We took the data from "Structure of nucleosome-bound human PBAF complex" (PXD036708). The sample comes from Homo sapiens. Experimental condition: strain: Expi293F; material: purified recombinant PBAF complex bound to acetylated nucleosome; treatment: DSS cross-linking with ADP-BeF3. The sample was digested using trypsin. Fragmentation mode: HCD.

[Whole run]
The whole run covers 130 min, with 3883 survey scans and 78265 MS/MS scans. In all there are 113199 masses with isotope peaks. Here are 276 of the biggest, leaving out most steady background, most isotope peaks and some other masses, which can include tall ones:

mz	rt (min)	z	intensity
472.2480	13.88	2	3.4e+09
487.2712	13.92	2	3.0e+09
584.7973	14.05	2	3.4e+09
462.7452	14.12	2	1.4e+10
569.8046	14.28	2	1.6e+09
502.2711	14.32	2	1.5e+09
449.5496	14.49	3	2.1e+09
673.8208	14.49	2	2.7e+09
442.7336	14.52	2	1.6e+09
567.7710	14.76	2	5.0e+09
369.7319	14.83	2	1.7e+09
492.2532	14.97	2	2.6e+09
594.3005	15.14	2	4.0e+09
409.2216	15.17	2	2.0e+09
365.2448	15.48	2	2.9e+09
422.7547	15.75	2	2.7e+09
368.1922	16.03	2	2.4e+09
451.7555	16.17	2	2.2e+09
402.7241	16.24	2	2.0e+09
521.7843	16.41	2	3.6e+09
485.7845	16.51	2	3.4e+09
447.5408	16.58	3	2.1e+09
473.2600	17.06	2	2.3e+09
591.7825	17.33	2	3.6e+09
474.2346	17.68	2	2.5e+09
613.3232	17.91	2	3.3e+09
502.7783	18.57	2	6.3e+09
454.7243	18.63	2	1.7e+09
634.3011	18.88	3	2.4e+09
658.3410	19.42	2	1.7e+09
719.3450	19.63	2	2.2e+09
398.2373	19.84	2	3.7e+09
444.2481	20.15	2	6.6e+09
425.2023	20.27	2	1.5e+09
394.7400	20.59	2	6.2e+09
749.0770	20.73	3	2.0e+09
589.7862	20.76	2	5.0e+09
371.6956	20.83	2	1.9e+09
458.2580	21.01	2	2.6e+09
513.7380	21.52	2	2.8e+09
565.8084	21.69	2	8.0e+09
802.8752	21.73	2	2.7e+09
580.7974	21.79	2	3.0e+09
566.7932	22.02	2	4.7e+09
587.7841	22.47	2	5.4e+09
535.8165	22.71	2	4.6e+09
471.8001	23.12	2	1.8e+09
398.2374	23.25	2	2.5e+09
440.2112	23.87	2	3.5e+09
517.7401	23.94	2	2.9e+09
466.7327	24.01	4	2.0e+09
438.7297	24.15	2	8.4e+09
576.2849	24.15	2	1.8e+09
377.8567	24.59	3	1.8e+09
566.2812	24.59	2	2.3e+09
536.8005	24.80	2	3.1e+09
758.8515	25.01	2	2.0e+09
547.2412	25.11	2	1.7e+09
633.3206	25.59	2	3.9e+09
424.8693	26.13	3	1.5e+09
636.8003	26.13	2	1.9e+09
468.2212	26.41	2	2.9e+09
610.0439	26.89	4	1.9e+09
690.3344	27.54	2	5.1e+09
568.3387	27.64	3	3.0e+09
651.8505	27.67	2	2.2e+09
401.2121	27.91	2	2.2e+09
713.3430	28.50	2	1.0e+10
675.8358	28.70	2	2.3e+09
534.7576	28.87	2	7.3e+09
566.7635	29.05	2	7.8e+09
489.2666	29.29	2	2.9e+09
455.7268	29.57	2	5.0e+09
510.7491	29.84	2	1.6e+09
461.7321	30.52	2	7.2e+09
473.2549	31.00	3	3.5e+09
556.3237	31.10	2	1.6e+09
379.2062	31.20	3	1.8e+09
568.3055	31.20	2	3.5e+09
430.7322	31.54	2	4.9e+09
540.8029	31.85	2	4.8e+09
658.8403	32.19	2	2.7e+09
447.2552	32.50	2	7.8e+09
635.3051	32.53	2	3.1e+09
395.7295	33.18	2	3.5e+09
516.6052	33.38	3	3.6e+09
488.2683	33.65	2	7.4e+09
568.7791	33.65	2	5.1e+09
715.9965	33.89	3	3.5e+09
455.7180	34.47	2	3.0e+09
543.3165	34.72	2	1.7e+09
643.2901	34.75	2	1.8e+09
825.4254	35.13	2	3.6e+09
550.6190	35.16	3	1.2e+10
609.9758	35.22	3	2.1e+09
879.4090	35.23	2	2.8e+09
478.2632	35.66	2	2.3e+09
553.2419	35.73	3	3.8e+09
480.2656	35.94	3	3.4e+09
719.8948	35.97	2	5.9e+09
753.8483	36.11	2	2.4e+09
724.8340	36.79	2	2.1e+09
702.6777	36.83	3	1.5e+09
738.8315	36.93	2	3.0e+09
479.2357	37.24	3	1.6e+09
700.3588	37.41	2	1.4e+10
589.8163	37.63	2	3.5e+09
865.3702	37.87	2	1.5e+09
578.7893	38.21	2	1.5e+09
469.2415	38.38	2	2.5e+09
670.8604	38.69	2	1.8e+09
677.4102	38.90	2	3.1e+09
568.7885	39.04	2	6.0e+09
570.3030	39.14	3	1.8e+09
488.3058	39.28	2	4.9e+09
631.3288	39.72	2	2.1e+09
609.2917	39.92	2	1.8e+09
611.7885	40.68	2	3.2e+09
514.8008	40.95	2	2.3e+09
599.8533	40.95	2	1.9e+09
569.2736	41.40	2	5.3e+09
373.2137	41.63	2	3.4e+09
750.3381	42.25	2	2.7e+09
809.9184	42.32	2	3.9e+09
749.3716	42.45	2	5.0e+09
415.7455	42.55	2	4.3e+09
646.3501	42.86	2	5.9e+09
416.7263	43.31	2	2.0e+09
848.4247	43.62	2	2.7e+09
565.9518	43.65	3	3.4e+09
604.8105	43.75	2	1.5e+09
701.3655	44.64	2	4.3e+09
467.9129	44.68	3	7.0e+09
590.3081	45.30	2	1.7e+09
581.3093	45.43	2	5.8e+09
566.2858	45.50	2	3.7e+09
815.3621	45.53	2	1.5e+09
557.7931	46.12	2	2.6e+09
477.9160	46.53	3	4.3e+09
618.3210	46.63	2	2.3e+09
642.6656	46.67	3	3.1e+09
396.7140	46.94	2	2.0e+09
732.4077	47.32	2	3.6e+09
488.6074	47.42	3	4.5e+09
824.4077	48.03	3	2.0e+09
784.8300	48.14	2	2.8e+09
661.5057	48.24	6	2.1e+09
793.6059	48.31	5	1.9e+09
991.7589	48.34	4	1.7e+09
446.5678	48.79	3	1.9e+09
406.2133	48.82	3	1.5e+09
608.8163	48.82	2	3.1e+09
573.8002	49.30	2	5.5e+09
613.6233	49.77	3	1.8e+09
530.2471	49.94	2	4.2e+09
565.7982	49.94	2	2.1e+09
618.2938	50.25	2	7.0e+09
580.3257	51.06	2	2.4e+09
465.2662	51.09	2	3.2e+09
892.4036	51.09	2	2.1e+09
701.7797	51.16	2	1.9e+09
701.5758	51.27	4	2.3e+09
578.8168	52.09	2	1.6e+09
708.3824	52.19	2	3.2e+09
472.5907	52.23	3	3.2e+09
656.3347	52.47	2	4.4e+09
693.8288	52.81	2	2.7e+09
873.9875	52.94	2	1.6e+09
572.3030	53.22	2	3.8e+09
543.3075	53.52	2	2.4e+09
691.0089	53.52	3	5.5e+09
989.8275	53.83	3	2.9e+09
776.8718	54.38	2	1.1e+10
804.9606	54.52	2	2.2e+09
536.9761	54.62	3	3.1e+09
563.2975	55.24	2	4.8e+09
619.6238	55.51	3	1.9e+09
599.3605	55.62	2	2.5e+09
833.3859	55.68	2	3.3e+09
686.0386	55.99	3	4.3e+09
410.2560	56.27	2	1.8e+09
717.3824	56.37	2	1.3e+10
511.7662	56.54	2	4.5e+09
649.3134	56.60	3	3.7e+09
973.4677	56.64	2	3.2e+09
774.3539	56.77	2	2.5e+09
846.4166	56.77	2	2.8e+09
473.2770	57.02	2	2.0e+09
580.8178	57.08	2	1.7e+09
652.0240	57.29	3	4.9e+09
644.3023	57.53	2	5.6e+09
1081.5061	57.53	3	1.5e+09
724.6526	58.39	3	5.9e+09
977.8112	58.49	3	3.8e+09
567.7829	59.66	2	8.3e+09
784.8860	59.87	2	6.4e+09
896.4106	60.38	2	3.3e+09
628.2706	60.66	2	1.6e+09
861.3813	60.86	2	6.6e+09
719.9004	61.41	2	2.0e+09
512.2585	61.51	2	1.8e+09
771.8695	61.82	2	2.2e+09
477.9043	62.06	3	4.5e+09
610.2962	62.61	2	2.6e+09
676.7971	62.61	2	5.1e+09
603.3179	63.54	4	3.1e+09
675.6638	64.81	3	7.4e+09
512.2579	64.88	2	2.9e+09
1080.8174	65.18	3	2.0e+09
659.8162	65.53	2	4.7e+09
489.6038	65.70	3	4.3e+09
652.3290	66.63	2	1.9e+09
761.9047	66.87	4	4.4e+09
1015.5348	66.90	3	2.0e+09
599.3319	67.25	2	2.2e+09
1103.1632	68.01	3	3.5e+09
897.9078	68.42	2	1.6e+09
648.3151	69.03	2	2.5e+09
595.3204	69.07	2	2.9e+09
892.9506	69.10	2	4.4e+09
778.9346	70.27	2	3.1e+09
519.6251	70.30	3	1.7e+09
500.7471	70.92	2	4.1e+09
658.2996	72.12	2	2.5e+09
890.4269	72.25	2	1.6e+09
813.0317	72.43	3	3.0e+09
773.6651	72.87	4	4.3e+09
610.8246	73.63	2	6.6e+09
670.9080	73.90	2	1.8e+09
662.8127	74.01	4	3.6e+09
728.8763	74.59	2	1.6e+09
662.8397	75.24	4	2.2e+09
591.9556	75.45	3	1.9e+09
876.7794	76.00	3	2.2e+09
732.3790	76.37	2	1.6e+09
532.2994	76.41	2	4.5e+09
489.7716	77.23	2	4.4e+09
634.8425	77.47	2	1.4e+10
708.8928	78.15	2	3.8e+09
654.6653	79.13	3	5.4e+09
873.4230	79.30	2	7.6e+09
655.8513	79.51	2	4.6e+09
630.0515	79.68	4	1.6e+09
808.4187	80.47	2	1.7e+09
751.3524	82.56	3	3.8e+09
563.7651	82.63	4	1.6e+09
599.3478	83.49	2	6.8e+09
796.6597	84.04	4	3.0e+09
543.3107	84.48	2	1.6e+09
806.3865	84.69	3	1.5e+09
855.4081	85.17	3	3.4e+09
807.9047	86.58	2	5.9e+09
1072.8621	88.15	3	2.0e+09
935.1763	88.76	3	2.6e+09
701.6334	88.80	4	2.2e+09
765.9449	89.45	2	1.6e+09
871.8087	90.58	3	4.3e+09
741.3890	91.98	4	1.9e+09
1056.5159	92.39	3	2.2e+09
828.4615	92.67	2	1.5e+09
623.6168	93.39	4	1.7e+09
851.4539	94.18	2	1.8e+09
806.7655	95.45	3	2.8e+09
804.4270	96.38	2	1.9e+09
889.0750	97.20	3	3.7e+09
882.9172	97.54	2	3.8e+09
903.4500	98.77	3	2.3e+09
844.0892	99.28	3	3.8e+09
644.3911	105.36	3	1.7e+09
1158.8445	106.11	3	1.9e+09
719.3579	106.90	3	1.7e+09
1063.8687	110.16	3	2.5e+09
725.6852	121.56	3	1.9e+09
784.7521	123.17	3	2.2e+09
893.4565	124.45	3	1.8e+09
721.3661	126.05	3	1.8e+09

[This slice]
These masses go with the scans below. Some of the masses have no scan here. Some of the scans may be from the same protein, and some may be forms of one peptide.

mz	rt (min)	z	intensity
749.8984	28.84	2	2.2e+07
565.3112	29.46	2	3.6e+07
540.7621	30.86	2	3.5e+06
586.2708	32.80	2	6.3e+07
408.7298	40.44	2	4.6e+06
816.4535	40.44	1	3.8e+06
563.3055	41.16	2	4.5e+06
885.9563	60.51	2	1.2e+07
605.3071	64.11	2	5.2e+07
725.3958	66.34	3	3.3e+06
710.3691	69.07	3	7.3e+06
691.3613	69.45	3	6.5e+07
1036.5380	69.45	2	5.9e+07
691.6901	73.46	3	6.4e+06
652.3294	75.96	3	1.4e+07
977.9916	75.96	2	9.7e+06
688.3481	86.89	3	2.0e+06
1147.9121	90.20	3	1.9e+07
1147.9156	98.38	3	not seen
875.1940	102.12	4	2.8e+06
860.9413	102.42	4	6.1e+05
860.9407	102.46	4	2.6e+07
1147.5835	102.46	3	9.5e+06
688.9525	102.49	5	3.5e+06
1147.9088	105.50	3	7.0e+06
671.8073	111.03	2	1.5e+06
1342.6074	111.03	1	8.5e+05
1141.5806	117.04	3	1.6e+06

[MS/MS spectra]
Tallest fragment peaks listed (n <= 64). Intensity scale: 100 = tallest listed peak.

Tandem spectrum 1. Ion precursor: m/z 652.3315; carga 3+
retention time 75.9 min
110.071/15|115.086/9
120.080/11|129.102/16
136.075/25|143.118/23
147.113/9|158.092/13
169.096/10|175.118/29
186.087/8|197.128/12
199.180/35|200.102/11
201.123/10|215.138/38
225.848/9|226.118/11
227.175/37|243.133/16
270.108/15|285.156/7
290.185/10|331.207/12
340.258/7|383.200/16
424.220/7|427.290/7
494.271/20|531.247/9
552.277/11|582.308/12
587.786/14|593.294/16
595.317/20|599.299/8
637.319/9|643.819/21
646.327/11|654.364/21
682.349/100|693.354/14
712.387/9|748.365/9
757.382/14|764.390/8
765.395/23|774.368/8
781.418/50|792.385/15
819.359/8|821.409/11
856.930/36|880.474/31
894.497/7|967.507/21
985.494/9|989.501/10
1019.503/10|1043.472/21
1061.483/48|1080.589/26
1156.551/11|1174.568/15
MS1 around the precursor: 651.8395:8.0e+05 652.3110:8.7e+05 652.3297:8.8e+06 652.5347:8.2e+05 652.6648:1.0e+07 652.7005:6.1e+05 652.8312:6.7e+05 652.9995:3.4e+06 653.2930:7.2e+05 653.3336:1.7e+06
Peak labels: y1 +R at 175.118; y3 +GV at 331.207; y4 +Y at 494.271; y5 +T at 595.317; y6 +S at 682.349; y7 +V at 781.418; y8 +I at 894.497; y11(2+) +PGD[Cation:Na] at 593.294; y12(2+) +T at 643.819; y13(2+) +V at 693.354; y14(2+) +Q at 757.382; y15(2+) +Q at 821.409; y16(2+) +A at 856.930; b2 +EL at 243.133; b10 at 1061.483; b11 +I at 1174.568; y1-NH3 at 158.092; y7-NH3 at 764.390; b4-H2O at 424.220; b5-H2O at 552.277; b10-H2O at 1043.472; b11-H2O at 1156.551; a2 at 215.138; precursor-H2O(3+) at 646.327; internal-AQ at 200.102; internal-VT at 201.123; imm Y at 136.075
Peptide call: ELAQQVTPGDIVSTYGVR plus a sodium ion in place of a proton (+21.982 Da), site not determined (confidence 0.90)

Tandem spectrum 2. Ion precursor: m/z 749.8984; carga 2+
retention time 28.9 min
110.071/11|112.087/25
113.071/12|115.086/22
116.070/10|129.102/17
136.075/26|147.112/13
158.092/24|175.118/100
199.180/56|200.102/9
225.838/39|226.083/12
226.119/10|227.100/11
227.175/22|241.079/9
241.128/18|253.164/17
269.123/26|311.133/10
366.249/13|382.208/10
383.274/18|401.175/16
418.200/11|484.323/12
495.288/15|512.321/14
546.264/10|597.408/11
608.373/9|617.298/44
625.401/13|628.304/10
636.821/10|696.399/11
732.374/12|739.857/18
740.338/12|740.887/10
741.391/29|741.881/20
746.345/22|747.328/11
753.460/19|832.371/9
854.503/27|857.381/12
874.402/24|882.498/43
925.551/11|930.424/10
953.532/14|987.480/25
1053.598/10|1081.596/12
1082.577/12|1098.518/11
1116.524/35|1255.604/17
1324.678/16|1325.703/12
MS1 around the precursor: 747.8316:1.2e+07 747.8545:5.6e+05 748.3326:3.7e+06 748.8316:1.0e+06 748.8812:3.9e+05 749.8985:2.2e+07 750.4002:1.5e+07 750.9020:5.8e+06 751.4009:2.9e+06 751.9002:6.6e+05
Peak labels: y1 +R at 175.118; y3 +NE at 418.200; y4 +Q at 546.264; y5 +A at 617.298; y6 +E at 746.345; y7 +Q at 874.402; y8 +L at 987.480; y9 +E at 1116.524; y10(2+) +R at 636.821; b2 +LL at 227.175; b3 +R at 383.274; b4 +E at 512.321; b5 +L at 625.401; b6 +Q at 753.460; b7 +E at 882.498; b8 +A at 953.532; b9 +Q at 1081.596; b11 +NE at 1324.678; y1-NH3 at 158.092; y3-NH3 at 401.175; y7-NH3 at 857.381; y9-H2O at 1098.518; y10-NH3 at 1255.604; y10-NH3(2+) at 628.304; b3-NH3 at 366.249; b4-NH3 at 495.288; b5-NH3 at 608.373; a2 at 199.180; a4 at 484.323; a5 at 597.408; a7 at 854.503; a9 at 1053.598; precursor-H2O(2+) at 740.887; precursor-NH3(2+) at 741.391; internal-AQ at 200.102; imm R-NH3 at 112.087
Peptide call: LLRELQEAQNER (confidence 0.99)

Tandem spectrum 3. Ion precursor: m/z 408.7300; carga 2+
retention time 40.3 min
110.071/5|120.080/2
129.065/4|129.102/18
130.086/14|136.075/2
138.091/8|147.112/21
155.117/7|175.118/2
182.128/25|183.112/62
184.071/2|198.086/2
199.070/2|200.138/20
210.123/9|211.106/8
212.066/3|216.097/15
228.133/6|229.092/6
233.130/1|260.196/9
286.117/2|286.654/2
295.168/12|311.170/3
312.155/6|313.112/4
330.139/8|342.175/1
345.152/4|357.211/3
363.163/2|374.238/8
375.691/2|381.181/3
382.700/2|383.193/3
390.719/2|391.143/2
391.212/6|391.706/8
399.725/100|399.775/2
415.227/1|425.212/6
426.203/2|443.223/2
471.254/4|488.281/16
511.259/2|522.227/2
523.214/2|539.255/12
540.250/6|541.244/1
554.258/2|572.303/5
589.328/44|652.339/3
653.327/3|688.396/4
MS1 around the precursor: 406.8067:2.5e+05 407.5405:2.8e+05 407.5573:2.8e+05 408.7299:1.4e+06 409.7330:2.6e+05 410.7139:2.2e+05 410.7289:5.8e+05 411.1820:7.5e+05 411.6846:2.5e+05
Peak labels: y1 +K at 147.112; y2 +L at 260.196; y3 +N at 374.238; y4 +N at 488.281; y5 +T at 589.328; y5(2+) at 295.168; y6 +V at 688.396; b2 +QV at 228.133; b4 +TN at 443.223; y1-H2O at 129.102; y1-NH3 at 130.086; y3-NH3 at 357.211; y4-NH3 at 471.254; y5-NH3 at 572.303; y5-NH3(2+) at 286.654; b2-H2O at 210.123; b2-NH3 at 211.106; b3-H2O at 311.170; b3-NH3 at 312.155; b4-H2O at 425.212; b5-H2O at 539.255; b6-H2O at 652.339; b6-NH3 at 653.327; a2 at 200.138; a4 at 415.227; precursor-H2O(2+) at 399.725; internal-TN-H2O at 198.086; internal-TN at 216.097; internal-NN at 229.092; internal-TNN at 330.139; internal-NNL at 342.175
Peptide call: QVTNNLK (confidence 0.99)

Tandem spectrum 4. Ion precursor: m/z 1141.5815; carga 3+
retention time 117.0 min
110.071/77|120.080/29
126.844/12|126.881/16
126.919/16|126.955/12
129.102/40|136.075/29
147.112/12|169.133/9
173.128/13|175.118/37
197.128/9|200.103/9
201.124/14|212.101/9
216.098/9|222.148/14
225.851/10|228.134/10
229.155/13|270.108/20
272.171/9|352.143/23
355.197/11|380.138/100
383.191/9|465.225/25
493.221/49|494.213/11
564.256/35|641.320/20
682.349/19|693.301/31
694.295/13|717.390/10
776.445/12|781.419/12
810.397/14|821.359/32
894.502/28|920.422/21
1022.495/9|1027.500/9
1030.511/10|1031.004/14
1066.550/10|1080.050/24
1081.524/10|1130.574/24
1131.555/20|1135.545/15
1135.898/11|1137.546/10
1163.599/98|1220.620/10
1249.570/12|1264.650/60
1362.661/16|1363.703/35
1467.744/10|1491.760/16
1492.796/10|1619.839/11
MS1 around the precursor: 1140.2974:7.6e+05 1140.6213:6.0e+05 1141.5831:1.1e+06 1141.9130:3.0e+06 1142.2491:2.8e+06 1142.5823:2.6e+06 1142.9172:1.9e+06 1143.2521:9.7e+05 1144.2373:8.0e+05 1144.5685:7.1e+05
Relative to scan 1, the neutral mass is about 1467.75 Da heavier. The peaks in common include that scan's y1, y6, y7 and y8.
Peak labels: y1 +R at 175.118; y6 at 682.349; y7 +V at 781.419; y8 +I at 894.502; y10 +GD at 1066.550; y11 +P at 1163.599; y12 +T at 1264.650; y13 +V at 1363.703; y14 +Q at 1491.760; y15 +Q at 1619.839; b3 +[Glu->pyro-Glu]-EMH at 380.138; b4 +L at 493.221; b5 +A at 564.256; b6 +E at 693.301; b7 +Q at 821.359; b8 +V at 920.422; b11 +TNN at 1249.570; b12 +L at 1362.661; b14(2+) +KE at 810.397; b18(2+) at 1030.511; b19(2+) +V at 1080.050; b20(2+) +T at 1130.574; a3 at 352.143; a4 at 465.225; precursor-NH3(3+) at 1135.898; internal-VT-CO at 173.128; internal-AQ at 200.103; internal-VT at 201.124; internal-TN at 216.098; internal-QV at 228.134; internal-PGD at 270.108; internal-VTPG at 355.197; internal-PGDI at 383.191; imm H at 110.071; imm Y at 136.075; b18(2+) iso1 at 1031.004
Peptide call: [Glu->pyro-Glu]-EMHLAEQVTNNLKELAQQVTPGDIVSTYGVR (confidence 0.65)

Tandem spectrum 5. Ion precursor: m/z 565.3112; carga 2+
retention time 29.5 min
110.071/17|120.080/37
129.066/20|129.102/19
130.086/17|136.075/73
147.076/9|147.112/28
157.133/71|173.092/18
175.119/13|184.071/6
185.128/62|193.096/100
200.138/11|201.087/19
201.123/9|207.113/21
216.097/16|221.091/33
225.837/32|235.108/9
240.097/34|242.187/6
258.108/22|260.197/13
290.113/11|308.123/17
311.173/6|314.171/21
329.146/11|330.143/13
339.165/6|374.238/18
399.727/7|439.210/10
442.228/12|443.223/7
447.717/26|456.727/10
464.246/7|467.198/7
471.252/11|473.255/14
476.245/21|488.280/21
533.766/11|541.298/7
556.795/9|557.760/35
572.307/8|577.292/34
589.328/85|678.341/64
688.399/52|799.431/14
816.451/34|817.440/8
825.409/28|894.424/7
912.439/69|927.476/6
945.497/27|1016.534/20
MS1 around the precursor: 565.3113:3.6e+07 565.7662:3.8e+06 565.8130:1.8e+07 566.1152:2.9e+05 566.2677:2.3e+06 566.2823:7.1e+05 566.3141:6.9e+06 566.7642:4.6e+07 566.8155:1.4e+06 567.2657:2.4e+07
Compared with scan 3, this peptide measures about 313.16 Da heavier. Shared peaks include that scan's y1, y2, y3, y4, y5 and y6. Moved by the same mass: that scan's b2 to 541.298 (b5 here).
Peak labels: y1 +K at 147.112; y2 +L at 260.197; y3 +N at 374.238; y4 +N at 488.280; y5 +T at 589.328; y6 +V at 688.399; y7 +Q at 816.451; y8 +E at 945.497; y8(2+) at 473.255; y9 +A at 1016.534; b2 +LA at 185.128; b3 +E at 314.171; b4 +Q at 442.228; b5 +V at 541.298; y1-H2O at 129.102; y1-NH3 at 130.086; y2-H2O at 242.187; y4-NH3 at 471.252; y5-NH3 at 572.307; y7-NH3 at 799.431; y7-H2O(2+) at 399.727; y8-H2O(2+) at 464.246; a2 at 157.133; precursor-NH3(2+) at 556.795; internal-AEQ at 329.146; internal-TNN at 330.143; internal-QVTN at 443.223
Peptide call: LAEQVTNNLK (confidence 0.99)

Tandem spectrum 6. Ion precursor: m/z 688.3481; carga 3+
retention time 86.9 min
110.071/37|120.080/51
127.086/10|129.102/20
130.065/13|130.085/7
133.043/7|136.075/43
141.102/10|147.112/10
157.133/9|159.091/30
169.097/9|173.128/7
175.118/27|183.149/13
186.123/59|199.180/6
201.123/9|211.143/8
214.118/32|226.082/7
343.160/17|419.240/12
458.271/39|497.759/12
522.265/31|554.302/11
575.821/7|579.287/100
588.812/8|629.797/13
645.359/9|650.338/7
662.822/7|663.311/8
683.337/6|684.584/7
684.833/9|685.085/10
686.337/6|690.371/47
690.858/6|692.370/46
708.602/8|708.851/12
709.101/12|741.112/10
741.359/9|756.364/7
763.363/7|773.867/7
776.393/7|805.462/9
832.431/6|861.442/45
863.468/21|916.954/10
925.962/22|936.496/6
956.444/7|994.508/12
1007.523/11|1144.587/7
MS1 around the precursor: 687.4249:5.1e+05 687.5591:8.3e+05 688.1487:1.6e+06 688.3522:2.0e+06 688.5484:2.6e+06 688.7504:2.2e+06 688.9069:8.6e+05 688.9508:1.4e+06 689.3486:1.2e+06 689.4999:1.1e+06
Peak labels: y1 +R at 175.118; y4 +PSY at 522.265; y5 +G at 579.287; y6 +L at 692.370; y8 +C[Trioxidation]L at 956.444; b2 +LS at 201.123; b4 +TR at 458.271; b8 at 863.468; b9 +M at 994.508; b9(2+) at 497.759; b10(2+) +I at 554.302; b11(2+) +C[Trioxidation] at 629.797; b12(2+) +L at 686.337; a2 at 173.128; imm Y at 136.075
Peptide call: LSTRPPPNMIC[Trioxidation]LLGPSYR (confidence 0.90)

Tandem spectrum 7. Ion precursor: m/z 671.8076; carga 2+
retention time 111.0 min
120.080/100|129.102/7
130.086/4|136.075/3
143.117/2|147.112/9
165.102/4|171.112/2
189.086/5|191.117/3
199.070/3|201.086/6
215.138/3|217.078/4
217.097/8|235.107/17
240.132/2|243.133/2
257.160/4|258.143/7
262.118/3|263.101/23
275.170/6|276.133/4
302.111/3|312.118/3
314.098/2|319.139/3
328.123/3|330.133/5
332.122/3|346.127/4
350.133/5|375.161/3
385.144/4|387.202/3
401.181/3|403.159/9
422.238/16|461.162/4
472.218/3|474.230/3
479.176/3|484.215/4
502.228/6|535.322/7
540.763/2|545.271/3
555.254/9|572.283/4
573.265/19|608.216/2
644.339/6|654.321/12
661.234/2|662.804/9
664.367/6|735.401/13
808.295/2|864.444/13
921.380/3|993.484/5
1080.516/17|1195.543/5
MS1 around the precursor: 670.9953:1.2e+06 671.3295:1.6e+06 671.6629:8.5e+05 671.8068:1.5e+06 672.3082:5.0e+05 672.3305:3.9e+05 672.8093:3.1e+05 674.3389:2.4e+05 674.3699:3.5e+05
Peak labels: y1 +K at 147.112; y2 +Q at 275.170; y3 +F at 422.238; y4 +I at 535.322; y5 +E at 664.367; y6 +A at 735.401; y7 +E at 864.444; y8 +E at 993.484; y9 +S at 1080.516; y9(2+) at 540.763; y10 +D at 1195.543; b2 +FD at 263.101; b3 +S at 350.133; b4 +E at 479.176; b5 +E at 608.216; b7 +AE at 808.295; b8 +I at 921.380; y1-H2O at 129.102; y1-NH3 at 130.086; y2-H2O at 257.160; y2-NH3 at 258.143; b3-H2O at 332.122; b4-H2O at 461.162; a2 at 235.107; precursor-H2O(2+) at 662.804; internal-EA at 201.086; internal-EI-CO at 215.138; internal-EI at 243.133; internal-FQ at 276.133; imm F at 120.080
Peptide call: FDSEEAEIFQK (confidence 0.99)

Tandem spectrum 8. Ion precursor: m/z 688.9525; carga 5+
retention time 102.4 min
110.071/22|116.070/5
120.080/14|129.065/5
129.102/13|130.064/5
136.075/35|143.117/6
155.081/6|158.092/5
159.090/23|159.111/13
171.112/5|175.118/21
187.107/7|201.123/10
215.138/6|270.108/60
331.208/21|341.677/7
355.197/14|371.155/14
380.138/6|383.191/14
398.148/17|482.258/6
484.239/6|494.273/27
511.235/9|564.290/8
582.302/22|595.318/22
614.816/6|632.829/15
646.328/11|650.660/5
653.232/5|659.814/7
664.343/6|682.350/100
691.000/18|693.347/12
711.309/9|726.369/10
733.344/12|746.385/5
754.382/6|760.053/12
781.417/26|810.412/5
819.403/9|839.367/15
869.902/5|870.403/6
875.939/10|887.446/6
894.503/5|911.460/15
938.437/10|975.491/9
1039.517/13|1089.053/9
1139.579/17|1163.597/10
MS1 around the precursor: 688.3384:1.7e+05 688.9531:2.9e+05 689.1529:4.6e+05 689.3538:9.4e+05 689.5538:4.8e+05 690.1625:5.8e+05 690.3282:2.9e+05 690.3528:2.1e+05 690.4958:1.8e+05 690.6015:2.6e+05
Relative to scan 1, this peptide measures about 1485.75 Da heavier. The peaks in common include scan 1's y1, y3, y4, y5, y6, y7 and y8.
Peak labels: y1 +R at 175.118; y3 +GV at 331.208; y4 +Y at 494.273; y5 +T at 595.318; y6 +S at 682.350; y6(2+) at 341.677; y7 +V at 781.417; y8 +I at 894.503; y11 +PGD at 1163.597; y11(2+) at 582.302; y12(2+) +T at 632.829; y14(2+) +QV at 746.385; y15(2+) +Q at 810.412; b3 +EMH at 398.148; b4 +L at 511.235; b6 +AE at 711.309; b7 +Q at 839.367; b8 +V at 938.437; b14(2+) at 819.403; b15(2+) +L at 875.939; b16(2+) +A at 911.460; b17(2+) +Q at 975.491; b17(3+) at 650.660; b18(2+) +Q at 1039.517; b18(3+) at 693.347; b19(2+) +V at 1089.053; b19(3+) at 726.369; b20(2+) +T at 1139.579; b20(3+) at 760.053; b24(3+) at 887.446; y1-NH3 at 158.092; y6-H2O at 664.343; b3-H2O at 380.138; internal-PG at 155.081; internal-VS-CO at 159.111; internal-VS at 187.107; internal-VT at 201.123; internal-PGD at 270.108; internal-VTPG at 355.197; internal-TPGD at 371.155; internal-PGDI at 383.191; internal-PGDIV at 482.258; imm H at 110.071; imm Y at 136.075
Peptide call: EMHLAEQVTNNLKELAQQVTPGDIVSTYGVR (confidence 0.99)

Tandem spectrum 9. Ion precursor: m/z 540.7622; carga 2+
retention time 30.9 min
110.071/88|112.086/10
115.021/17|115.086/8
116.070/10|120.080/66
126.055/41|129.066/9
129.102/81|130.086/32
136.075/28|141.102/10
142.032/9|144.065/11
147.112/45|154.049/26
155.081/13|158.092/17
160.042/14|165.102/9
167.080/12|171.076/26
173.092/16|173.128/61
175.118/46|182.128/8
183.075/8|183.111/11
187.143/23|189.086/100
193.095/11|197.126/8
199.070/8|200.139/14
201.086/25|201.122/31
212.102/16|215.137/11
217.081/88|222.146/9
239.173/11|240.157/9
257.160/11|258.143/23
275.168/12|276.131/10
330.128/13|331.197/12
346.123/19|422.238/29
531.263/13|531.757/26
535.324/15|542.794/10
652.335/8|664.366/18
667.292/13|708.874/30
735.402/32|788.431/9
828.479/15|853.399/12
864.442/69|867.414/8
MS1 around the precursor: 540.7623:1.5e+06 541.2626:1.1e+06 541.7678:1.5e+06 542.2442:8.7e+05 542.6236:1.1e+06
Relative to scan 7, the neutral mass is about 262.09 Da lighter. Shared peaks include scan 7's y1, y2, y3, y4, y5, y6 and y7. Shifted by that mass: that scan's b4 to 217.081 (b2 here), b5 to 346.123 (b3 here).
Peak labels: y1 +K at 147.112; y2 +Q at 275.168; y3 +F at 422.238; y4 +I at 535.324; y5 +E at 664.366; y6 +A at 735.402; y7 +E at 864.442; b2 +SE at 217.081; b3 +E at 346.123; y1-H2O at 129.102; y1-NH3 at 130.086; y2-H2O at 257.160; y2-NH3 at 258.143; b2-H2O at 199.070; a2 at 189.086; precursor-H2O(2+) at 531.757; internal-EEA at 330.128; imm F at 120.080
Peptide call: SEEAEIFQK (confidence 0.99)

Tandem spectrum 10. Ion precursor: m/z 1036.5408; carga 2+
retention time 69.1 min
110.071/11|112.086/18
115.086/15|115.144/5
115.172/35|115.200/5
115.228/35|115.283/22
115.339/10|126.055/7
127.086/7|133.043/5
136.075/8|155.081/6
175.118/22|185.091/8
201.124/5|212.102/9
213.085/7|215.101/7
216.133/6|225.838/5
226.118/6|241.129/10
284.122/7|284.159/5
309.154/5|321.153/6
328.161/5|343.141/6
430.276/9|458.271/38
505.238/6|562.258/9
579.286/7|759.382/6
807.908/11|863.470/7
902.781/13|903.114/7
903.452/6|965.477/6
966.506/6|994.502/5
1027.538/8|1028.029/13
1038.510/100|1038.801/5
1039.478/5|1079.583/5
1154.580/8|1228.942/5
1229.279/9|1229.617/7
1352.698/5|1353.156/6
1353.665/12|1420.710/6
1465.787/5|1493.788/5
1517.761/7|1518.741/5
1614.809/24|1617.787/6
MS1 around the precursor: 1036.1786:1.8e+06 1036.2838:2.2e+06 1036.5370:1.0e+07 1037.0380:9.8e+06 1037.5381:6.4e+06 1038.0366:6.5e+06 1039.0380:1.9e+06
Against scan 6, the neutral mass is about 9.04 Da heavier. Shared peaks include scan 6's b2, b4, b8, b9, y1 and y5. Shifted by that mass: scan 6's y8 to 965.477.
Peak labels: y1 +R at 175.118; y5 at 579.286; y8 +C[Carbamidomethyl]LL at 965.477; y12 at 1420.710; y13 +P at 1517.761; y13(2+) at 759.382; y14 +P at 1614.809; y14(2+) at 807.908; b2 +LS at 201.124; b4 +TR at 458.271; b8 at 863.470; b9 +M at 994.502; b13 at 1493.788; y2-NH3 at 321.153; y4-NH3 at 505.238; y5-NH3 at 562.258; b3-H2O at 284.159; a4 at 430.276; precursor-H2O(2+) at 1027.538; precursor-NH3(2+) at 1028.029; internal-PPN at 309.154; internal-PNM at 343.141; imm R-NH3 at 112.086; imm C(cam) at 133.043; imm Y at 136.075
Peptide call: LSTRPPPNMIC[Carbamidomethyl]LLGPSYR (confidence 0.99)

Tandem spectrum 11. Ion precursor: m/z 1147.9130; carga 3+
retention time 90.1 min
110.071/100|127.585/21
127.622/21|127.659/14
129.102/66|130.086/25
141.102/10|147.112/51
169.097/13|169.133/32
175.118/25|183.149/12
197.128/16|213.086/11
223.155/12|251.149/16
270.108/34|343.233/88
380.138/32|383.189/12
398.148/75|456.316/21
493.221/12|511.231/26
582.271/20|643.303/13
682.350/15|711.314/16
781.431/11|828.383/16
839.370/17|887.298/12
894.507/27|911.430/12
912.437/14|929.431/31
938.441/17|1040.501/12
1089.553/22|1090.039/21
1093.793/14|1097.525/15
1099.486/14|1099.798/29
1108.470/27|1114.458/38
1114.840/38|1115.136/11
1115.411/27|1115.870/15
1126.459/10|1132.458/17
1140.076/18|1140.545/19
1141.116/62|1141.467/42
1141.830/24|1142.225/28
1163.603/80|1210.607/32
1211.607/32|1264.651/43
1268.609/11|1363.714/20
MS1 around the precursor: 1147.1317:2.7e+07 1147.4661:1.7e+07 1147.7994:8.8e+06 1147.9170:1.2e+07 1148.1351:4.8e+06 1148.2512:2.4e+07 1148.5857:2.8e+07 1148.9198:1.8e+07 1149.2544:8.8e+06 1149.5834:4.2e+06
Peak labels: y1 +R at 175.118; y6 at 682.350; y8 +IV at 894.507; y11 +PGD at 1163.603; y12 +T at 1264.651; y13 +V at 1363.714; b3 +EMH at 398.148; b4 +L at 511.231; b5 +A at 582.271; b6 +E at 711.314; b7 +Q at 839.370; b8 +V at 938.441; b19(2+) at 1089.553; b20(2+) +T at 1140.076; b3-H2O at 380.138; b4-H2O at 493.221; precursor-NH3(3+) at 1142.225; internal-PGD at 270.108; imm H at 110.071
Peptide call: EMHLAEQVTN[Deamidated]NLKELAQQVTPGDIVSTYGVR (confidence 0.35); or EMHLAEQVTNN[Deamidated]LKELAQQVTPGDIVSTYGVR (confidence 0.35); or EMHLAEQVTNNLKELAQ[Deamidated]QVTPGDIVSTYGVR (confidence 0.05); or EMHLAEQVTNNLKELAQQ[Deamidated]VTPGDIVSTYGVR (confidence 0.05)
Positional isomers that this scan does not fully resolve.

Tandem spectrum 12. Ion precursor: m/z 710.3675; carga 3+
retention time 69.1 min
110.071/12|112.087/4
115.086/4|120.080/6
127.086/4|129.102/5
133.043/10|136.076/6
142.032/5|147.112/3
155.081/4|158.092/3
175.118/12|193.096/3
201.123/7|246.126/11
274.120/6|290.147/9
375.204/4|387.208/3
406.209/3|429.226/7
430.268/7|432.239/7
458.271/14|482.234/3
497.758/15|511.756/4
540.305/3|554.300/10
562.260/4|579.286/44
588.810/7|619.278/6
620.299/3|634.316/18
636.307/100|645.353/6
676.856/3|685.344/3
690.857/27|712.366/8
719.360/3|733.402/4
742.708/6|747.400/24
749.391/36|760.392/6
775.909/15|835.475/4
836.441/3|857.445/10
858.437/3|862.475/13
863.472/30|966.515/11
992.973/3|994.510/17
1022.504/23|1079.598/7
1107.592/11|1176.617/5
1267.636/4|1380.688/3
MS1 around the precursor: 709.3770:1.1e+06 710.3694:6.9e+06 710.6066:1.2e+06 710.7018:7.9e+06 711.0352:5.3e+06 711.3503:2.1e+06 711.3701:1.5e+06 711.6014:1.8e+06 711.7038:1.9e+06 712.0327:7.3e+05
Peak labels: -
Peptide call: unknown

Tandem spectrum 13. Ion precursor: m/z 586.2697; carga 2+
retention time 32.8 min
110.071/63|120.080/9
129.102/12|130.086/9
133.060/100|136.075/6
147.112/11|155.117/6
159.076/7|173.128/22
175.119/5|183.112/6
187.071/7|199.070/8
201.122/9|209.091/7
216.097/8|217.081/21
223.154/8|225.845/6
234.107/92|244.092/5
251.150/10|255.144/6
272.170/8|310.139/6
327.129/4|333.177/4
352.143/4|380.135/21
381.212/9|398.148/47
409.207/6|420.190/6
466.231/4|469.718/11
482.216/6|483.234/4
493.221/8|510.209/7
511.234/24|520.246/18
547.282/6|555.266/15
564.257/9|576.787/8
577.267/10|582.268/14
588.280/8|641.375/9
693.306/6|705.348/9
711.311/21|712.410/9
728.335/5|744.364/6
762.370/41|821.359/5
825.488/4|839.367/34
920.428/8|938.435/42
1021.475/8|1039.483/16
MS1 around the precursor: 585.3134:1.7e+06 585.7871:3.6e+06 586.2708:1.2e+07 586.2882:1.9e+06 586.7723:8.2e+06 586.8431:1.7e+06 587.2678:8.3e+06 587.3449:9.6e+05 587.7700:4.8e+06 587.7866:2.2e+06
Against scan 8, this peptide measures about 2269.20 Da lighter. Shared peaks include that scan's b3, b4, b6, b7 and b8.
Peak labels: y1 +N at 133.060; y2 +T at 234.107; y3 +V at 333.177; b3 +EMH at 398.148; b4 +L at 511.234; b5 +A at 582.268; b6 +E at 711.311; b7 +Q at 839.367; b7(2+) at 420.190; b8 +V at 938.435; b8(2+) at 469.718; b9 +T at 1039.483; b9(2+) at 520.246; y2-H2O at 216.097; y2-NH3 at 217.081; b3-H2O at 380.135; b4-H2O at 493.221; b5-H2O at 564.257; b6-H2O at 693.306; b7-H2O at 821.359; b8-H2O at 920.428; b9-H2O at 1021.475; a4 at 483.234; precursor-H2O(2+) at 577.267; internal-VT-CO at 173.128; internal-VT-H2O at 183.112; internal-VT at 201.122; internal-HL-CO at 223.154; internal-HL at 251.150; imm H at 110.071
Peptide call: EMHLAEQVTN (confidence 0.99)

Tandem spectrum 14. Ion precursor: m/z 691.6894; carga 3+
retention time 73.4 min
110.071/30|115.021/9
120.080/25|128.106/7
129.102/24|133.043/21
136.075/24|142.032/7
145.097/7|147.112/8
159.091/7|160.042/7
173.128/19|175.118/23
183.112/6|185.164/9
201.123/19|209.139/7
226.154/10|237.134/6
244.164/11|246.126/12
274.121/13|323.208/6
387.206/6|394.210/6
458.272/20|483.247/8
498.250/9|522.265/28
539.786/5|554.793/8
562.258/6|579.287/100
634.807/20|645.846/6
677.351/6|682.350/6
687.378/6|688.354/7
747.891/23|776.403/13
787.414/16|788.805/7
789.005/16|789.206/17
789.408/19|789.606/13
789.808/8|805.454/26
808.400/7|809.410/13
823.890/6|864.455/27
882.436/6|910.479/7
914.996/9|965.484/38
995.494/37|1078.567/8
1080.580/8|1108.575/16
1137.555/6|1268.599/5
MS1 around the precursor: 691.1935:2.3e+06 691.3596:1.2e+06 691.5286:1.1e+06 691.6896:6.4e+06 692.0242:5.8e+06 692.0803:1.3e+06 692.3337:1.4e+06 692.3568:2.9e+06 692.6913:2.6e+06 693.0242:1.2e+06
Relative to scan 10, this peptide measures about 0.98 Da heavier. The peaks in common include scan 10's b2, b4, y1, y5 and y8. Shifted by that mass, divided by the ion's charge: scan 10's b8 to 864.455, b9 to 995.494, y14(2+) to 808.400.
Peak labels: y1 +R at 175.118; y4 +PSY at 522.265; y5 +G at 579.287; y7 +LL at 805.454; y8 +C[Carbamidomethyl] at 965.484; y8(2+) at 483.247; y9 +I at 1078.567; y9(2+) at 539.786; y14(2+) at 808.400; b2 +LS at 201.123; b4 +TR at 458.272; b8 at 864.455; b9 +M at 995.494; b9(2+) at 498.250; b10 +I at 1108.575; b10(2+) at 554.793; b11 +C[Carbamidomethyl] at 1268.599; b11(2+) at 634.807; b13(2+) +LL at 747.891; b14(2+) +G at 776.403; y5-NH3 at 562.258; b2-H2O at 183.112; b12-H2O(2+) at 682.350; a2 at 173.128; a10 at 1080.580; internal-IC[Carbamidomethyl]-CO at 246.126; internal-IC[Carbamidomethyl] at 274.121; internal-IC[Carbamidomethyl]L at 387.206; imm C(cam) at 133.043; imm Y at 136.075
Peptide call: LSTRPPPN[Deamidated]MIC[Carbamidomethyl]LLGPSYR (confidence 0.90)

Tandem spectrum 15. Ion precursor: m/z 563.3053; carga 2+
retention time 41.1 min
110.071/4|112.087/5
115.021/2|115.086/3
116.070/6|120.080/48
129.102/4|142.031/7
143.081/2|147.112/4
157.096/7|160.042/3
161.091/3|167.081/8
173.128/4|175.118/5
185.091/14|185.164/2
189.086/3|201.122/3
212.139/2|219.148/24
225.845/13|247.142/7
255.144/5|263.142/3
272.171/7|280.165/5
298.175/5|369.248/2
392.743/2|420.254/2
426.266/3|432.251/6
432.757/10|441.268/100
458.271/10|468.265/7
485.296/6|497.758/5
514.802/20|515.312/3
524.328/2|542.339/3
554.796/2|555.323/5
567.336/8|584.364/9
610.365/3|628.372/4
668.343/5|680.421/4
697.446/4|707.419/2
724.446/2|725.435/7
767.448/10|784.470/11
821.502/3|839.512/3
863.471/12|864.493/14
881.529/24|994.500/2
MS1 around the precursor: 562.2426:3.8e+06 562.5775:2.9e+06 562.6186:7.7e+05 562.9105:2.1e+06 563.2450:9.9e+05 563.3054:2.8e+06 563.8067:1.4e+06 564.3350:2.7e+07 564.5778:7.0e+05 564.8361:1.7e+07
Against scan 10, this peptide measures about 946.47 Da lighter. Recurring here: scan 10's b2, b4, b8 and b9. Moved by the same mass: that scan's y14 to 668.343 (y6 here).
Peak labels: y2 +MI at 263.142; y6 at 668.343; b2 +LS at 201.122; b4 +TR at 458.271; b5 +P at 555.323; b8 +PPN at 863.471; b9 +M at 994.500; b9(2+) at 497.758; a2 at 173.128; precursor-NH3(2+) at 554.796; imm R-NH3 at 112.087
Peptide call: LSTRPPPNMI (confidence 0.55)

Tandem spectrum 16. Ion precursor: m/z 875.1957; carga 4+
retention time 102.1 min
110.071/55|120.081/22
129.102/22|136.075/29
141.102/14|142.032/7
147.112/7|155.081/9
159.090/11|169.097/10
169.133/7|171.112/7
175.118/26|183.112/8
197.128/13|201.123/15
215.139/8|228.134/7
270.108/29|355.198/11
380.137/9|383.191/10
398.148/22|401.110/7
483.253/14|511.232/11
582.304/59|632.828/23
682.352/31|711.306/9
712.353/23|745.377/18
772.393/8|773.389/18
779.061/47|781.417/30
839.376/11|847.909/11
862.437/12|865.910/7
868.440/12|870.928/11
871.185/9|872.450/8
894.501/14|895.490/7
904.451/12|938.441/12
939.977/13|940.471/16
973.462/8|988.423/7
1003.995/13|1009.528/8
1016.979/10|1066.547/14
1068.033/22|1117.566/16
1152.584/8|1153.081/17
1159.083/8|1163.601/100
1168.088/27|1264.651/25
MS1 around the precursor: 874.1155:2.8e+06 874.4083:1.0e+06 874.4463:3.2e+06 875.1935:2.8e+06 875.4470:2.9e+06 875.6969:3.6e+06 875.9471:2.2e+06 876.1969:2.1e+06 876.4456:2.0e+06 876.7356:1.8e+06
Against scan 8, this peptide measures about 57.03 Da heavier. Shared peaks include scan 8's b8, y1, y6, y7, y8, y11, y11(2+) and y12(2+). Shifted by that mass, divided by the ion's charge: that scan's b14(2+) to 847.909, b15(2+) to 904.451, b16(2+) to 939.977, b17(2+) to 1003.995, b18(2+) to 1068.033.
Peak labels: y1 +R at 175.118; y6 at 682.352; y7 +V at 781.417; y8 +I at 894.501; y9 +D at 1009.528; y10 +G at 1066.547; y11 +P at 1163.601; y11(2+) at 582.304; y12 +T at 1264.651; y12(2+) at 632.828; b3 +EMH at 398.148; b4 +L at 511.232; b6 +AE at 711.306; b7 +Q at 839.376; b8 +V at 938.441; b14(2+) at 847.909; b15(2+) +L at 904.451; b16(2+) +A at 939.977; b17(2+) +Q at 1003.995; b18(2+) +Q at 1068.033; b18(3+) at 712.353; b19(2+) +V at 1117.566; b19(3+) at 745.377; b20(2+) +T at 1168.088; b20(3+) at 779.061; b3-H2O at 380.137; b20-H2O(2+) at 1159.083; internal-PG at 155.081; internal-VT-H2O at 183.112; internal-VT at 201.123; internal-QV at 228.134; internal-PGD at 270.108; internal-VTPG at 355.198; internal-PGDI at 383.191; imm H at 110.071; imm Y at 136.075; b16(2+) iso1 at 940.471
Peptide call: EMHLAEQVTNNLK[Carbamidomethyl]ELAQQVTPGDIVSTYGVR (confidence 0.50); or EMHLAEQVTNNLKE[Carbamidomethyl]LAQQVTPGDIVSTYGVR (confidence 0.15)
Positional isomers that this scan does not fully resolve.

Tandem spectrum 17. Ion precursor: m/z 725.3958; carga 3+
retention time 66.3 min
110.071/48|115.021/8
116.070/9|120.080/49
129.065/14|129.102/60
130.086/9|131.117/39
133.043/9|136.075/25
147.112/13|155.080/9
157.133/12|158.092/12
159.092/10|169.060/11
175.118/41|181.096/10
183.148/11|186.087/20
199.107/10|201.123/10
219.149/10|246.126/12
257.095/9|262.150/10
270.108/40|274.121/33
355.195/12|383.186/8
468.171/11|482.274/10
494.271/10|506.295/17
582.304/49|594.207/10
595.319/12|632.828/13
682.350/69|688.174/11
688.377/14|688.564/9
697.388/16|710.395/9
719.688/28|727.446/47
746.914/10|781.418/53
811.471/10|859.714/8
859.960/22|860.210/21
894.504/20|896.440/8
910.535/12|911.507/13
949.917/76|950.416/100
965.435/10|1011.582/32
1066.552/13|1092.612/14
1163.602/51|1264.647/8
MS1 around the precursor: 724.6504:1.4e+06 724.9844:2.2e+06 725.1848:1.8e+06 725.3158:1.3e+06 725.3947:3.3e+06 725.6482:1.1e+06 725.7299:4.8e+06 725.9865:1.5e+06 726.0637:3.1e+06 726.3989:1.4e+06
Against scan 8, the neutral mass is about 1266.56 Da lighter. Recurring here: that scan's y4, y5, y6, y7, y8, y11, y11(2+) and y12(2+). Shifted by that mass, divided by the ion's charge: that scan's b20(2+) to 506.295 (b9(2+) here).
Peak labels: y1 +R at 175.118; y4 +YGV at 494.271; y5 +T at 595.319; y6 +S at 682.350; y7 +V at 781.418; y8 +I at 894.504; y10 +GD at 1066.552; y11 +P at 1163.602; y11(2+) at 582.304; y12 +T at 1264.647; y12(2+) at 632.828; b7 at 811.471; b8 +V at 910.535; b9 +T at 1011.582; b9(2+) at 506.295; b13(2+) at 697.388; b14(2+) +V at 746.914; y1-NH3 at 158.092; b13-H2O(2+) at 688.377; internal-PGD at 270.108; internal-VTPG at 355.195; imm Y at 136.075
Peptide call: LKELAQQVTPGDIVSTYGVR (confidence 0.99)

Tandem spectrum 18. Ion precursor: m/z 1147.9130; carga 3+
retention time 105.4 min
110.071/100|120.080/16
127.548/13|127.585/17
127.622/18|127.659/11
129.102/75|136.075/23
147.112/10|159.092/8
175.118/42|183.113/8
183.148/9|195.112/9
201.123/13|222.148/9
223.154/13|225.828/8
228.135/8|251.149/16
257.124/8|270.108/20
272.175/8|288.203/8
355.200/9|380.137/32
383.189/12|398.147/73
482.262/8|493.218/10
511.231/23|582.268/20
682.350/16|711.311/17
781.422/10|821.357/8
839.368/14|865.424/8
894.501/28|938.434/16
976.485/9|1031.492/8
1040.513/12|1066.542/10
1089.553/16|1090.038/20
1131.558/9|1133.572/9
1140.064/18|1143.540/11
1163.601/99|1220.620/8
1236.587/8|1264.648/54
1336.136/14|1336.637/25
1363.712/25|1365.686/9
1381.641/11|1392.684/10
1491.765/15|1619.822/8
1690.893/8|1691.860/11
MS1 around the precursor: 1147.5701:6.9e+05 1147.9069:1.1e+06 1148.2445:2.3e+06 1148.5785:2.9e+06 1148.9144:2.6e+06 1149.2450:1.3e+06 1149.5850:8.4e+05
Peak labels: y1 +R at 175.118; y6 at 682.350; y7 +V at 781.422; y8 +I at 894.501; y10 +GD at 1066.542; y11 +P at 1163.601; y12 +T at 1264.648; y13 +V at 1363.712; y14 +Q at 1491.765; y15 +Q at 1619.822; b3 +EMH at 398.147; b4 +L at 511.231; b5 +A at 582.268; b6 +E at 711.311; b7 +Q at 839.368; b8 +V at 938.434; b12 at 1381.641; b19(2+) at 1089.553; b20(2+) +T at 1140.064; b3-H2O at 380.137; b4-H2O at 493.218; b7-H2O at 821.357; b18-NH3(2+) at 1031.492; b20-NH3(2+) at 1131.558; internal-VT-H2O at 183.113; internal-VT at 201.123; internal-HL-CO at 223.154; internal-QV at 228.135; internal-HL at 251.149; internal-QQ at 257.124; internal-PGD at 270.108; internal-PGDI at 383.189; internal-PGDIV at 482.262; imm H at 110.071; imm Y at 136.075
Peptide call: EMHLAEQVTN[Deamidated]NLKELAQQVTPGDIVSTYGVR (confidence 0.50); or EMHLAEQVTNN[Deamidated]LKELAQQVTPGDIVSTYGVR (confidence 0.45)
Positional isomers that this scan does not fully resolve.

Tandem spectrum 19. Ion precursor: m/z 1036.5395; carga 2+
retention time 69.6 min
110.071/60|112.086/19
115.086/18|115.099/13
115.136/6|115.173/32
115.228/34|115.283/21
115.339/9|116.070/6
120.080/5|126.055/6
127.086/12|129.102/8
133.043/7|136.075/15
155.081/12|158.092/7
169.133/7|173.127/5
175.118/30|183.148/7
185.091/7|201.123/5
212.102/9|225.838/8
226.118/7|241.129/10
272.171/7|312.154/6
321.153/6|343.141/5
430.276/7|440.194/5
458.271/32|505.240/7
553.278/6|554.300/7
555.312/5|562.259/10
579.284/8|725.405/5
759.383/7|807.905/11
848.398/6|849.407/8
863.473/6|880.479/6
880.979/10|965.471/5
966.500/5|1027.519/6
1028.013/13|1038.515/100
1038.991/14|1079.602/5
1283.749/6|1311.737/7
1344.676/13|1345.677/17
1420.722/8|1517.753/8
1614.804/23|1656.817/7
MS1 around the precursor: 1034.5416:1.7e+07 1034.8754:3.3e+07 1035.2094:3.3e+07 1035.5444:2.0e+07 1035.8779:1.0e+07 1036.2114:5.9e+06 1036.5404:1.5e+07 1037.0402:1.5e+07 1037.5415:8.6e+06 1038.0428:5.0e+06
Same precursor as scan 10. Recurring here: that scan's y1, y5, y8, y12, y13, y13(2+), y14 and y14(2+).
Peak labels: y1 +R at 175.118; y5 at 579.284; y8 +C[Carbamidomethyl]LL at 965.471; y12 at 1420.722; y13 +P at 1517.753; y13(2+) at 759.383; y14 +P at 1614.804; y14(2+) at 807.905; b2 +LS at 201.123; b4 +TR at 458.271; b8 at 863.473; b10(2+) +MI at 554.300; y1-NH3 at 158.092; y2-NH3 at 321.153; y4-NH3 at 505.240; y5-NH3 at 562.259; a2 at 173.127; a4 at 430.276; precursor-H2O(2+) at 1027.519; precursor-NH3(2+) at 1028.013; internal-PNM at 343.141; internal-PPNM at 440.194; internal-PPNMI at 553.278; imm R-NH3 at 112.086; imm C(cam) at 133.043; imm Y at 136.075
Peptide call: LSTRPPPNMIC[Carbamidomethyl]LLGPSYR (confidence 0.90)

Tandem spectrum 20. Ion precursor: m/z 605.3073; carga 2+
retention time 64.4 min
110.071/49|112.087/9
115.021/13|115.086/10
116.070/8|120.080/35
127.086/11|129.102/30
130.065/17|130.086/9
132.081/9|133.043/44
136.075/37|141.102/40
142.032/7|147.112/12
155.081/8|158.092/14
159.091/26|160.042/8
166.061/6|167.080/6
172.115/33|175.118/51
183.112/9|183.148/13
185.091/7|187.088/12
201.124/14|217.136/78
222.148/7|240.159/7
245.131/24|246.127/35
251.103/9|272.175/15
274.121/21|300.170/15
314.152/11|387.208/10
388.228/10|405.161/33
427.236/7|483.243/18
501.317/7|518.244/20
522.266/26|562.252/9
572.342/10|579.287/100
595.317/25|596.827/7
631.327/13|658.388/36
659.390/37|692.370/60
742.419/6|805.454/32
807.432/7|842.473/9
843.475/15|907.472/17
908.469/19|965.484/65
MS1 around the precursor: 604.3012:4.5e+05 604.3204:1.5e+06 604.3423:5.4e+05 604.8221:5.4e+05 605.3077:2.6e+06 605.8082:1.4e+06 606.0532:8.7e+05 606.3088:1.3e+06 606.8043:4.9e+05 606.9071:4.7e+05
Relative to scan 19, this peptide measures about 862.46 Da lighter. The peaks in common include scan 19's y1, y5 and y8.
Peak labels: y1 +R at 175.118; y4 +PSY at 522.266; y5 +G at 579.287; y6 +L at 692.370; y7 +L at 805.454; y8 +C[Carbamidomethyl] at 965.484; y8(2+) at 483.243; b2 +MI at 245.131; b3 +C[Carbamidomethyl] at 405.161; b4 +L at 518.244; b5 +L at 631.327; y1-NH3 at 158.092; a2 at 217.136; internal-GP-CO at 127.086; internal-GP at 155.081; internal-PS-H2O at 167.080; internal-PS at 185.091; internal-IC[Carbamidomethyl]-CO at 246.127; internal-SY at 251.103; internal-IC[Carbamidomethyl] at 274.121; internal-IC[Carbamidomethyl]L at 387.208; imm R-NH3 at 112.087; imm C(cam) at 133.043; imm Y at 136.075
Peptide call: MIC[Carbamidomethyl]LLGPSYR (confidence 0.99)

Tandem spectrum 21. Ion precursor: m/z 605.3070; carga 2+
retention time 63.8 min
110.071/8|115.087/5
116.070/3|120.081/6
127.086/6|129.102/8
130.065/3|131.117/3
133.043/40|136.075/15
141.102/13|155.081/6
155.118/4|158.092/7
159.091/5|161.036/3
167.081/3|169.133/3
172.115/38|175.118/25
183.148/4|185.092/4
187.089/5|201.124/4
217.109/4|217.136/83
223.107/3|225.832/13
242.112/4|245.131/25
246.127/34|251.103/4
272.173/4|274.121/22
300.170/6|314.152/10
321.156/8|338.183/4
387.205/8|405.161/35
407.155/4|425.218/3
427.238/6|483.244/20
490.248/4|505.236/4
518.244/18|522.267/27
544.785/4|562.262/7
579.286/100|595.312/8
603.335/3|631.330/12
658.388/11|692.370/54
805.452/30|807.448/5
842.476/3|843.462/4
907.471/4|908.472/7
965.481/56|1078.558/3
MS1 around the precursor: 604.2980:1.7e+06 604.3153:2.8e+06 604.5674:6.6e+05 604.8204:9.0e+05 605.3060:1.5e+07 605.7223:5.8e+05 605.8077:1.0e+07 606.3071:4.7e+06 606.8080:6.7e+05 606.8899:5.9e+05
The same precursor as scan 20. The peaks in common include that scan's b5, y1, y4, y5, y6, y7, y8 and y8(2+).
Peak labels: y1 +R at 175.118; y2 +Y at 338.183; y3 +S at 425.218; y4 +P at 522.267; y5 +G at 579.286; y6 +L at 692.370; y7 +L at 805.452; y8 +C[Carbamidomethyl] at 965.481; y8(2+) at 483.244; y9 +I at 1078.558; b2 +MI at 245.131; b3 +C[Carbamidomethyl] at 405.161; b4 +L at 518.244; b5 +L at 631.330; y1-NH3 at 158.092; y2-NH3 at 321.156; y4-NH3 at 505.236; y5-NH3 at 562.262; a2 at 217.136; a4 at 490.248; a5 at 603.335; internal-GP-CO at 127.086; internal-GP at 155.081; internal-PS-H2O at 167.081; internal-PS at 185.092; internal-SY-CO at 223.107; internal-GPS at 242.112; internal-IC[Carbamidomethyl]-CO at 246.127; internal-SY at 251.103; internal-IC[Carbamidomethyl] at 274.121; internal-IC[Carbamidomethyl]L at 387.205; imm C(cam) at 133.043; imm Y at 136.075
Peptide call: MIC[Carbamidomethyl]LLGPSYR (confidence 0.99)

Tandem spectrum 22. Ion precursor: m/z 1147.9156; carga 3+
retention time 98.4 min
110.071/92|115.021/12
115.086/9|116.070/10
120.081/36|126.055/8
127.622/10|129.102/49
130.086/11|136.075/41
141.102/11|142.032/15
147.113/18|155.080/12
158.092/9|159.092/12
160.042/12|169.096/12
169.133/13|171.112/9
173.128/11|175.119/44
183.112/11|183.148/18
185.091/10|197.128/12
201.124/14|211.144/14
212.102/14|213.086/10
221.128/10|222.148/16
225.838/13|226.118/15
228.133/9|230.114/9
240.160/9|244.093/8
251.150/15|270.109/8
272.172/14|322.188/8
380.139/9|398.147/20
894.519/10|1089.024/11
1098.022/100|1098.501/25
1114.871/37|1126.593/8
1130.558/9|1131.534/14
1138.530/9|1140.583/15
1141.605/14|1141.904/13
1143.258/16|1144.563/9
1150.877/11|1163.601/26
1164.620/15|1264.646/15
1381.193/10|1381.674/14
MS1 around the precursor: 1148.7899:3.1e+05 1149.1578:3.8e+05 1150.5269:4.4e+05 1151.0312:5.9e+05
Peak labels: y1 +R at 175.119; y11 at 1163.601; y12 +T at 1264.646; b3 +EMH at 398.147; y1-NH3 at 158.092; b3-H2O at 380.139; b20-H2O(2+) at 1130.558; precursor-NH3(3+) at 1141.904; internal-PGD at 270.109; internal-HLA at 322.188; imm H at 110.071; imm Y at 136.075
Peptide call: EMHLAEQVTNNLKELAQQVTPGDIVSTYGVR picked at isotope +1 (confidence 0.55)

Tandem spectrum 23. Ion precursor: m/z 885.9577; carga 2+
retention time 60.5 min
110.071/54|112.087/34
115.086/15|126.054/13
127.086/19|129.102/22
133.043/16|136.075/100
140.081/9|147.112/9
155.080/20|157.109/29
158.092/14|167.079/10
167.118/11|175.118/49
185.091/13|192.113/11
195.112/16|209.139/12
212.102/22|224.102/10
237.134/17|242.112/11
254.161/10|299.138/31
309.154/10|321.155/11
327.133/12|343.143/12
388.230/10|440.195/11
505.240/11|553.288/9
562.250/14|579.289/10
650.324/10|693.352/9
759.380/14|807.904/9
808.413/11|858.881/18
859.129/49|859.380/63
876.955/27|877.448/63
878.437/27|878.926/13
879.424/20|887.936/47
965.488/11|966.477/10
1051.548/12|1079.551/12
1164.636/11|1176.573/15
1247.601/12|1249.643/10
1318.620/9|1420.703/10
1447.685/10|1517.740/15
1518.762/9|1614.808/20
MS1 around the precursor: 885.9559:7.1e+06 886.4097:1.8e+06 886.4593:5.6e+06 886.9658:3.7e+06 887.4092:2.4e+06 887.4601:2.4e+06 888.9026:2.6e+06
Relative to scan 19, the neutral mass is about 301.16 Da lighter. The peaks in common include scan 19's y1, y5, y8, y12, y13, y13(2+), y14 and y14(2+).
Peak labels: y1 +R at 175.118; y5 at 579.289; y8 +C[Carbamidomethyl]LL at 965.488; y12 at 1420.703; y13 +P at 1517.740; y13(2+) at 759.380; y14 +P at 1614.808; y14(2+) at 807.904; b2 +RP at 254.161; b6 at 693.352; b8 +IC[Carbamidomethyl] at 966.477; b9 +L at 1079.551; b11 +LG at 1249.643; y1-H2O at 157.109; y1-NH3 at 158.092; y2-NH3 at 321.155; y4-NH3 at 505.240; b2-NH3 at 237.134; a9 at 1051.548; precursor-H2O(2+) at 876.955; precursor-NH3(2+) at 877.448; internal-GPS-H2O at 224.102; internal-GPS at 242.112; internal-PPN at 309.154; internal-PNM at 343.143; internal-PPNM at 440.195; imm R-NH3 at 112.087; imm C(cam) at 133.043; imm Y at 136.075
Peptide call: RPPPNMIC[Carbamidomethyl]LLGPSYR (confidence 0.99)

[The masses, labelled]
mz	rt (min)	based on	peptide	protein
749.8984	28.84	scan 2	LLRELQEAQNER	BRD7
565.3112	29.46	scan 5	LAEQVTNNLK	BRD7
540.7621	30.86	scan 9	SEEAEIFQK	BRD7
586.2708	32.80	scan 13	EMHLAEQVTN	BRD7
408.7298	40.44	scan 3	QVTNNLK	BRD7
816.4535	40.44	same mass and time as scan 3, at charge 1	QVTNNLK	BRD7
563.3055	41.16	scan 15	LSTRPPPNMI (uncertain)	BRD7, if the peptide is right
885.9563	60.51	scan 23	RPPPNMIC[Carbamidomethyl]LLGPSYR	BRD7
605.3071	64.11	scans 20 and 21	MIC[Carbamidomethyl]LLGPSYR	BRD7
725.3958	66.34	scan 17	LKELAQQVTPGDIVSTYGVR	BRD7
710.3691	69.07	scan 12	unknown	-
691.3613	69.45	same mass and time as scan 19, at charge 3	LSTRPPPNMIC[Carbamidomethyl]LLGPSYR	BRD7
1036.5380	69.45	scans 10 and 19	LSTRPPPNMIC[Carbamidomethyl]LLGPSYR	BRD7
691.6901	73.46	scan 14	LSTRPPPN[Deamidated]MIC[Carbamidomethyl]LLGPSYR	BRD7
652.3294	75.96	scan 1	ELAQQVTPGDIVSTYGVR with a sodium ion in place of a proton (+21.982 Da) (unlocalised)	BRD7
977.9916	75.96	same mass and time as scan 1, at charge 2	ELAQQVTPGDIVSTYGVR, carrying a sodium ion in place of a proton (+21.982 Da) at an undetermined site	BRD7
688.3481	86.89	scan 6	LSTRPPPNMIC[Trioxidation]LLGPSYR	BRD7
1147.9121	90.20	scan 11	EMHLAEQVTN[Deamidated]NLKELAQQVTPGDIVSTYGVR (only a guess)	BRD7, if the peptide is right
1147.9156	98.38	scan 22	EMHLAEQVTNNLKELAQQVTPGDIVSTYGVR picked at isotope +1 (uncertain)	BRD7, if the peptide is right
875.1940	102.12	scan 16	EMHLAEQVTNNLK[Carbamidomethyl]ELAQQVTPGDIVSTYGVR (uncertain)	BRD7, if the peptide is right
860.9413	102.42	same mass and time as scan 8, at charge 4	EMHLAEQVTNNLKELAQQVTPGDIVSTYGVR	BRD7
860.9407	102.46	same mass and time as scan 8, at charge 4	EMHLAEQVTNNLKELAQQVTPGDIVSTYGVR	BRD7
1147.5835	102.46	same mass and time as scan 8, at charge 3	EMHLAEQVTNNLKELAQQVTPGDIVSTYGVR	BRD7
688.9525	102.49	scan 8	EMHLAEQVTNNLKELAQQVTPGDIVSTYGVR	BRD7
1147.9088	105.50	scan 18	EMHLAEQVTN[Deamidated]NLKELAQQVTPGDIVSTYGVR (site uncertain)	BRD7
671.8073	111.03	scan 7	FDSEEAEIFQK	BRD7
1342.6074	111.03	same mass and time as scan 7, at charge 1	FDSEEAEIFQK	BRD7
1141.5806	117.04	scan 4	[Glu->pyro-Glu]-EMHLAEQVTNNLKELAQQVTPGDIVSTYGVR (uncertain)	BRD7, if the peptide is right

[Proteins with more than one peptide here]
- Scans 1, 2, 3, 5, 6, 7, 8, 9, 10, 13, 14, 17, 18, 19, 20, 21 and 23: 12 peptides of Bromodomain-containing protein 7 (BRD7, Q9NPI1). These scans cover residues 534-544 and 552-612 of its 651 residues. Scans 4, 11, 15, 16 and 22 may belong here too.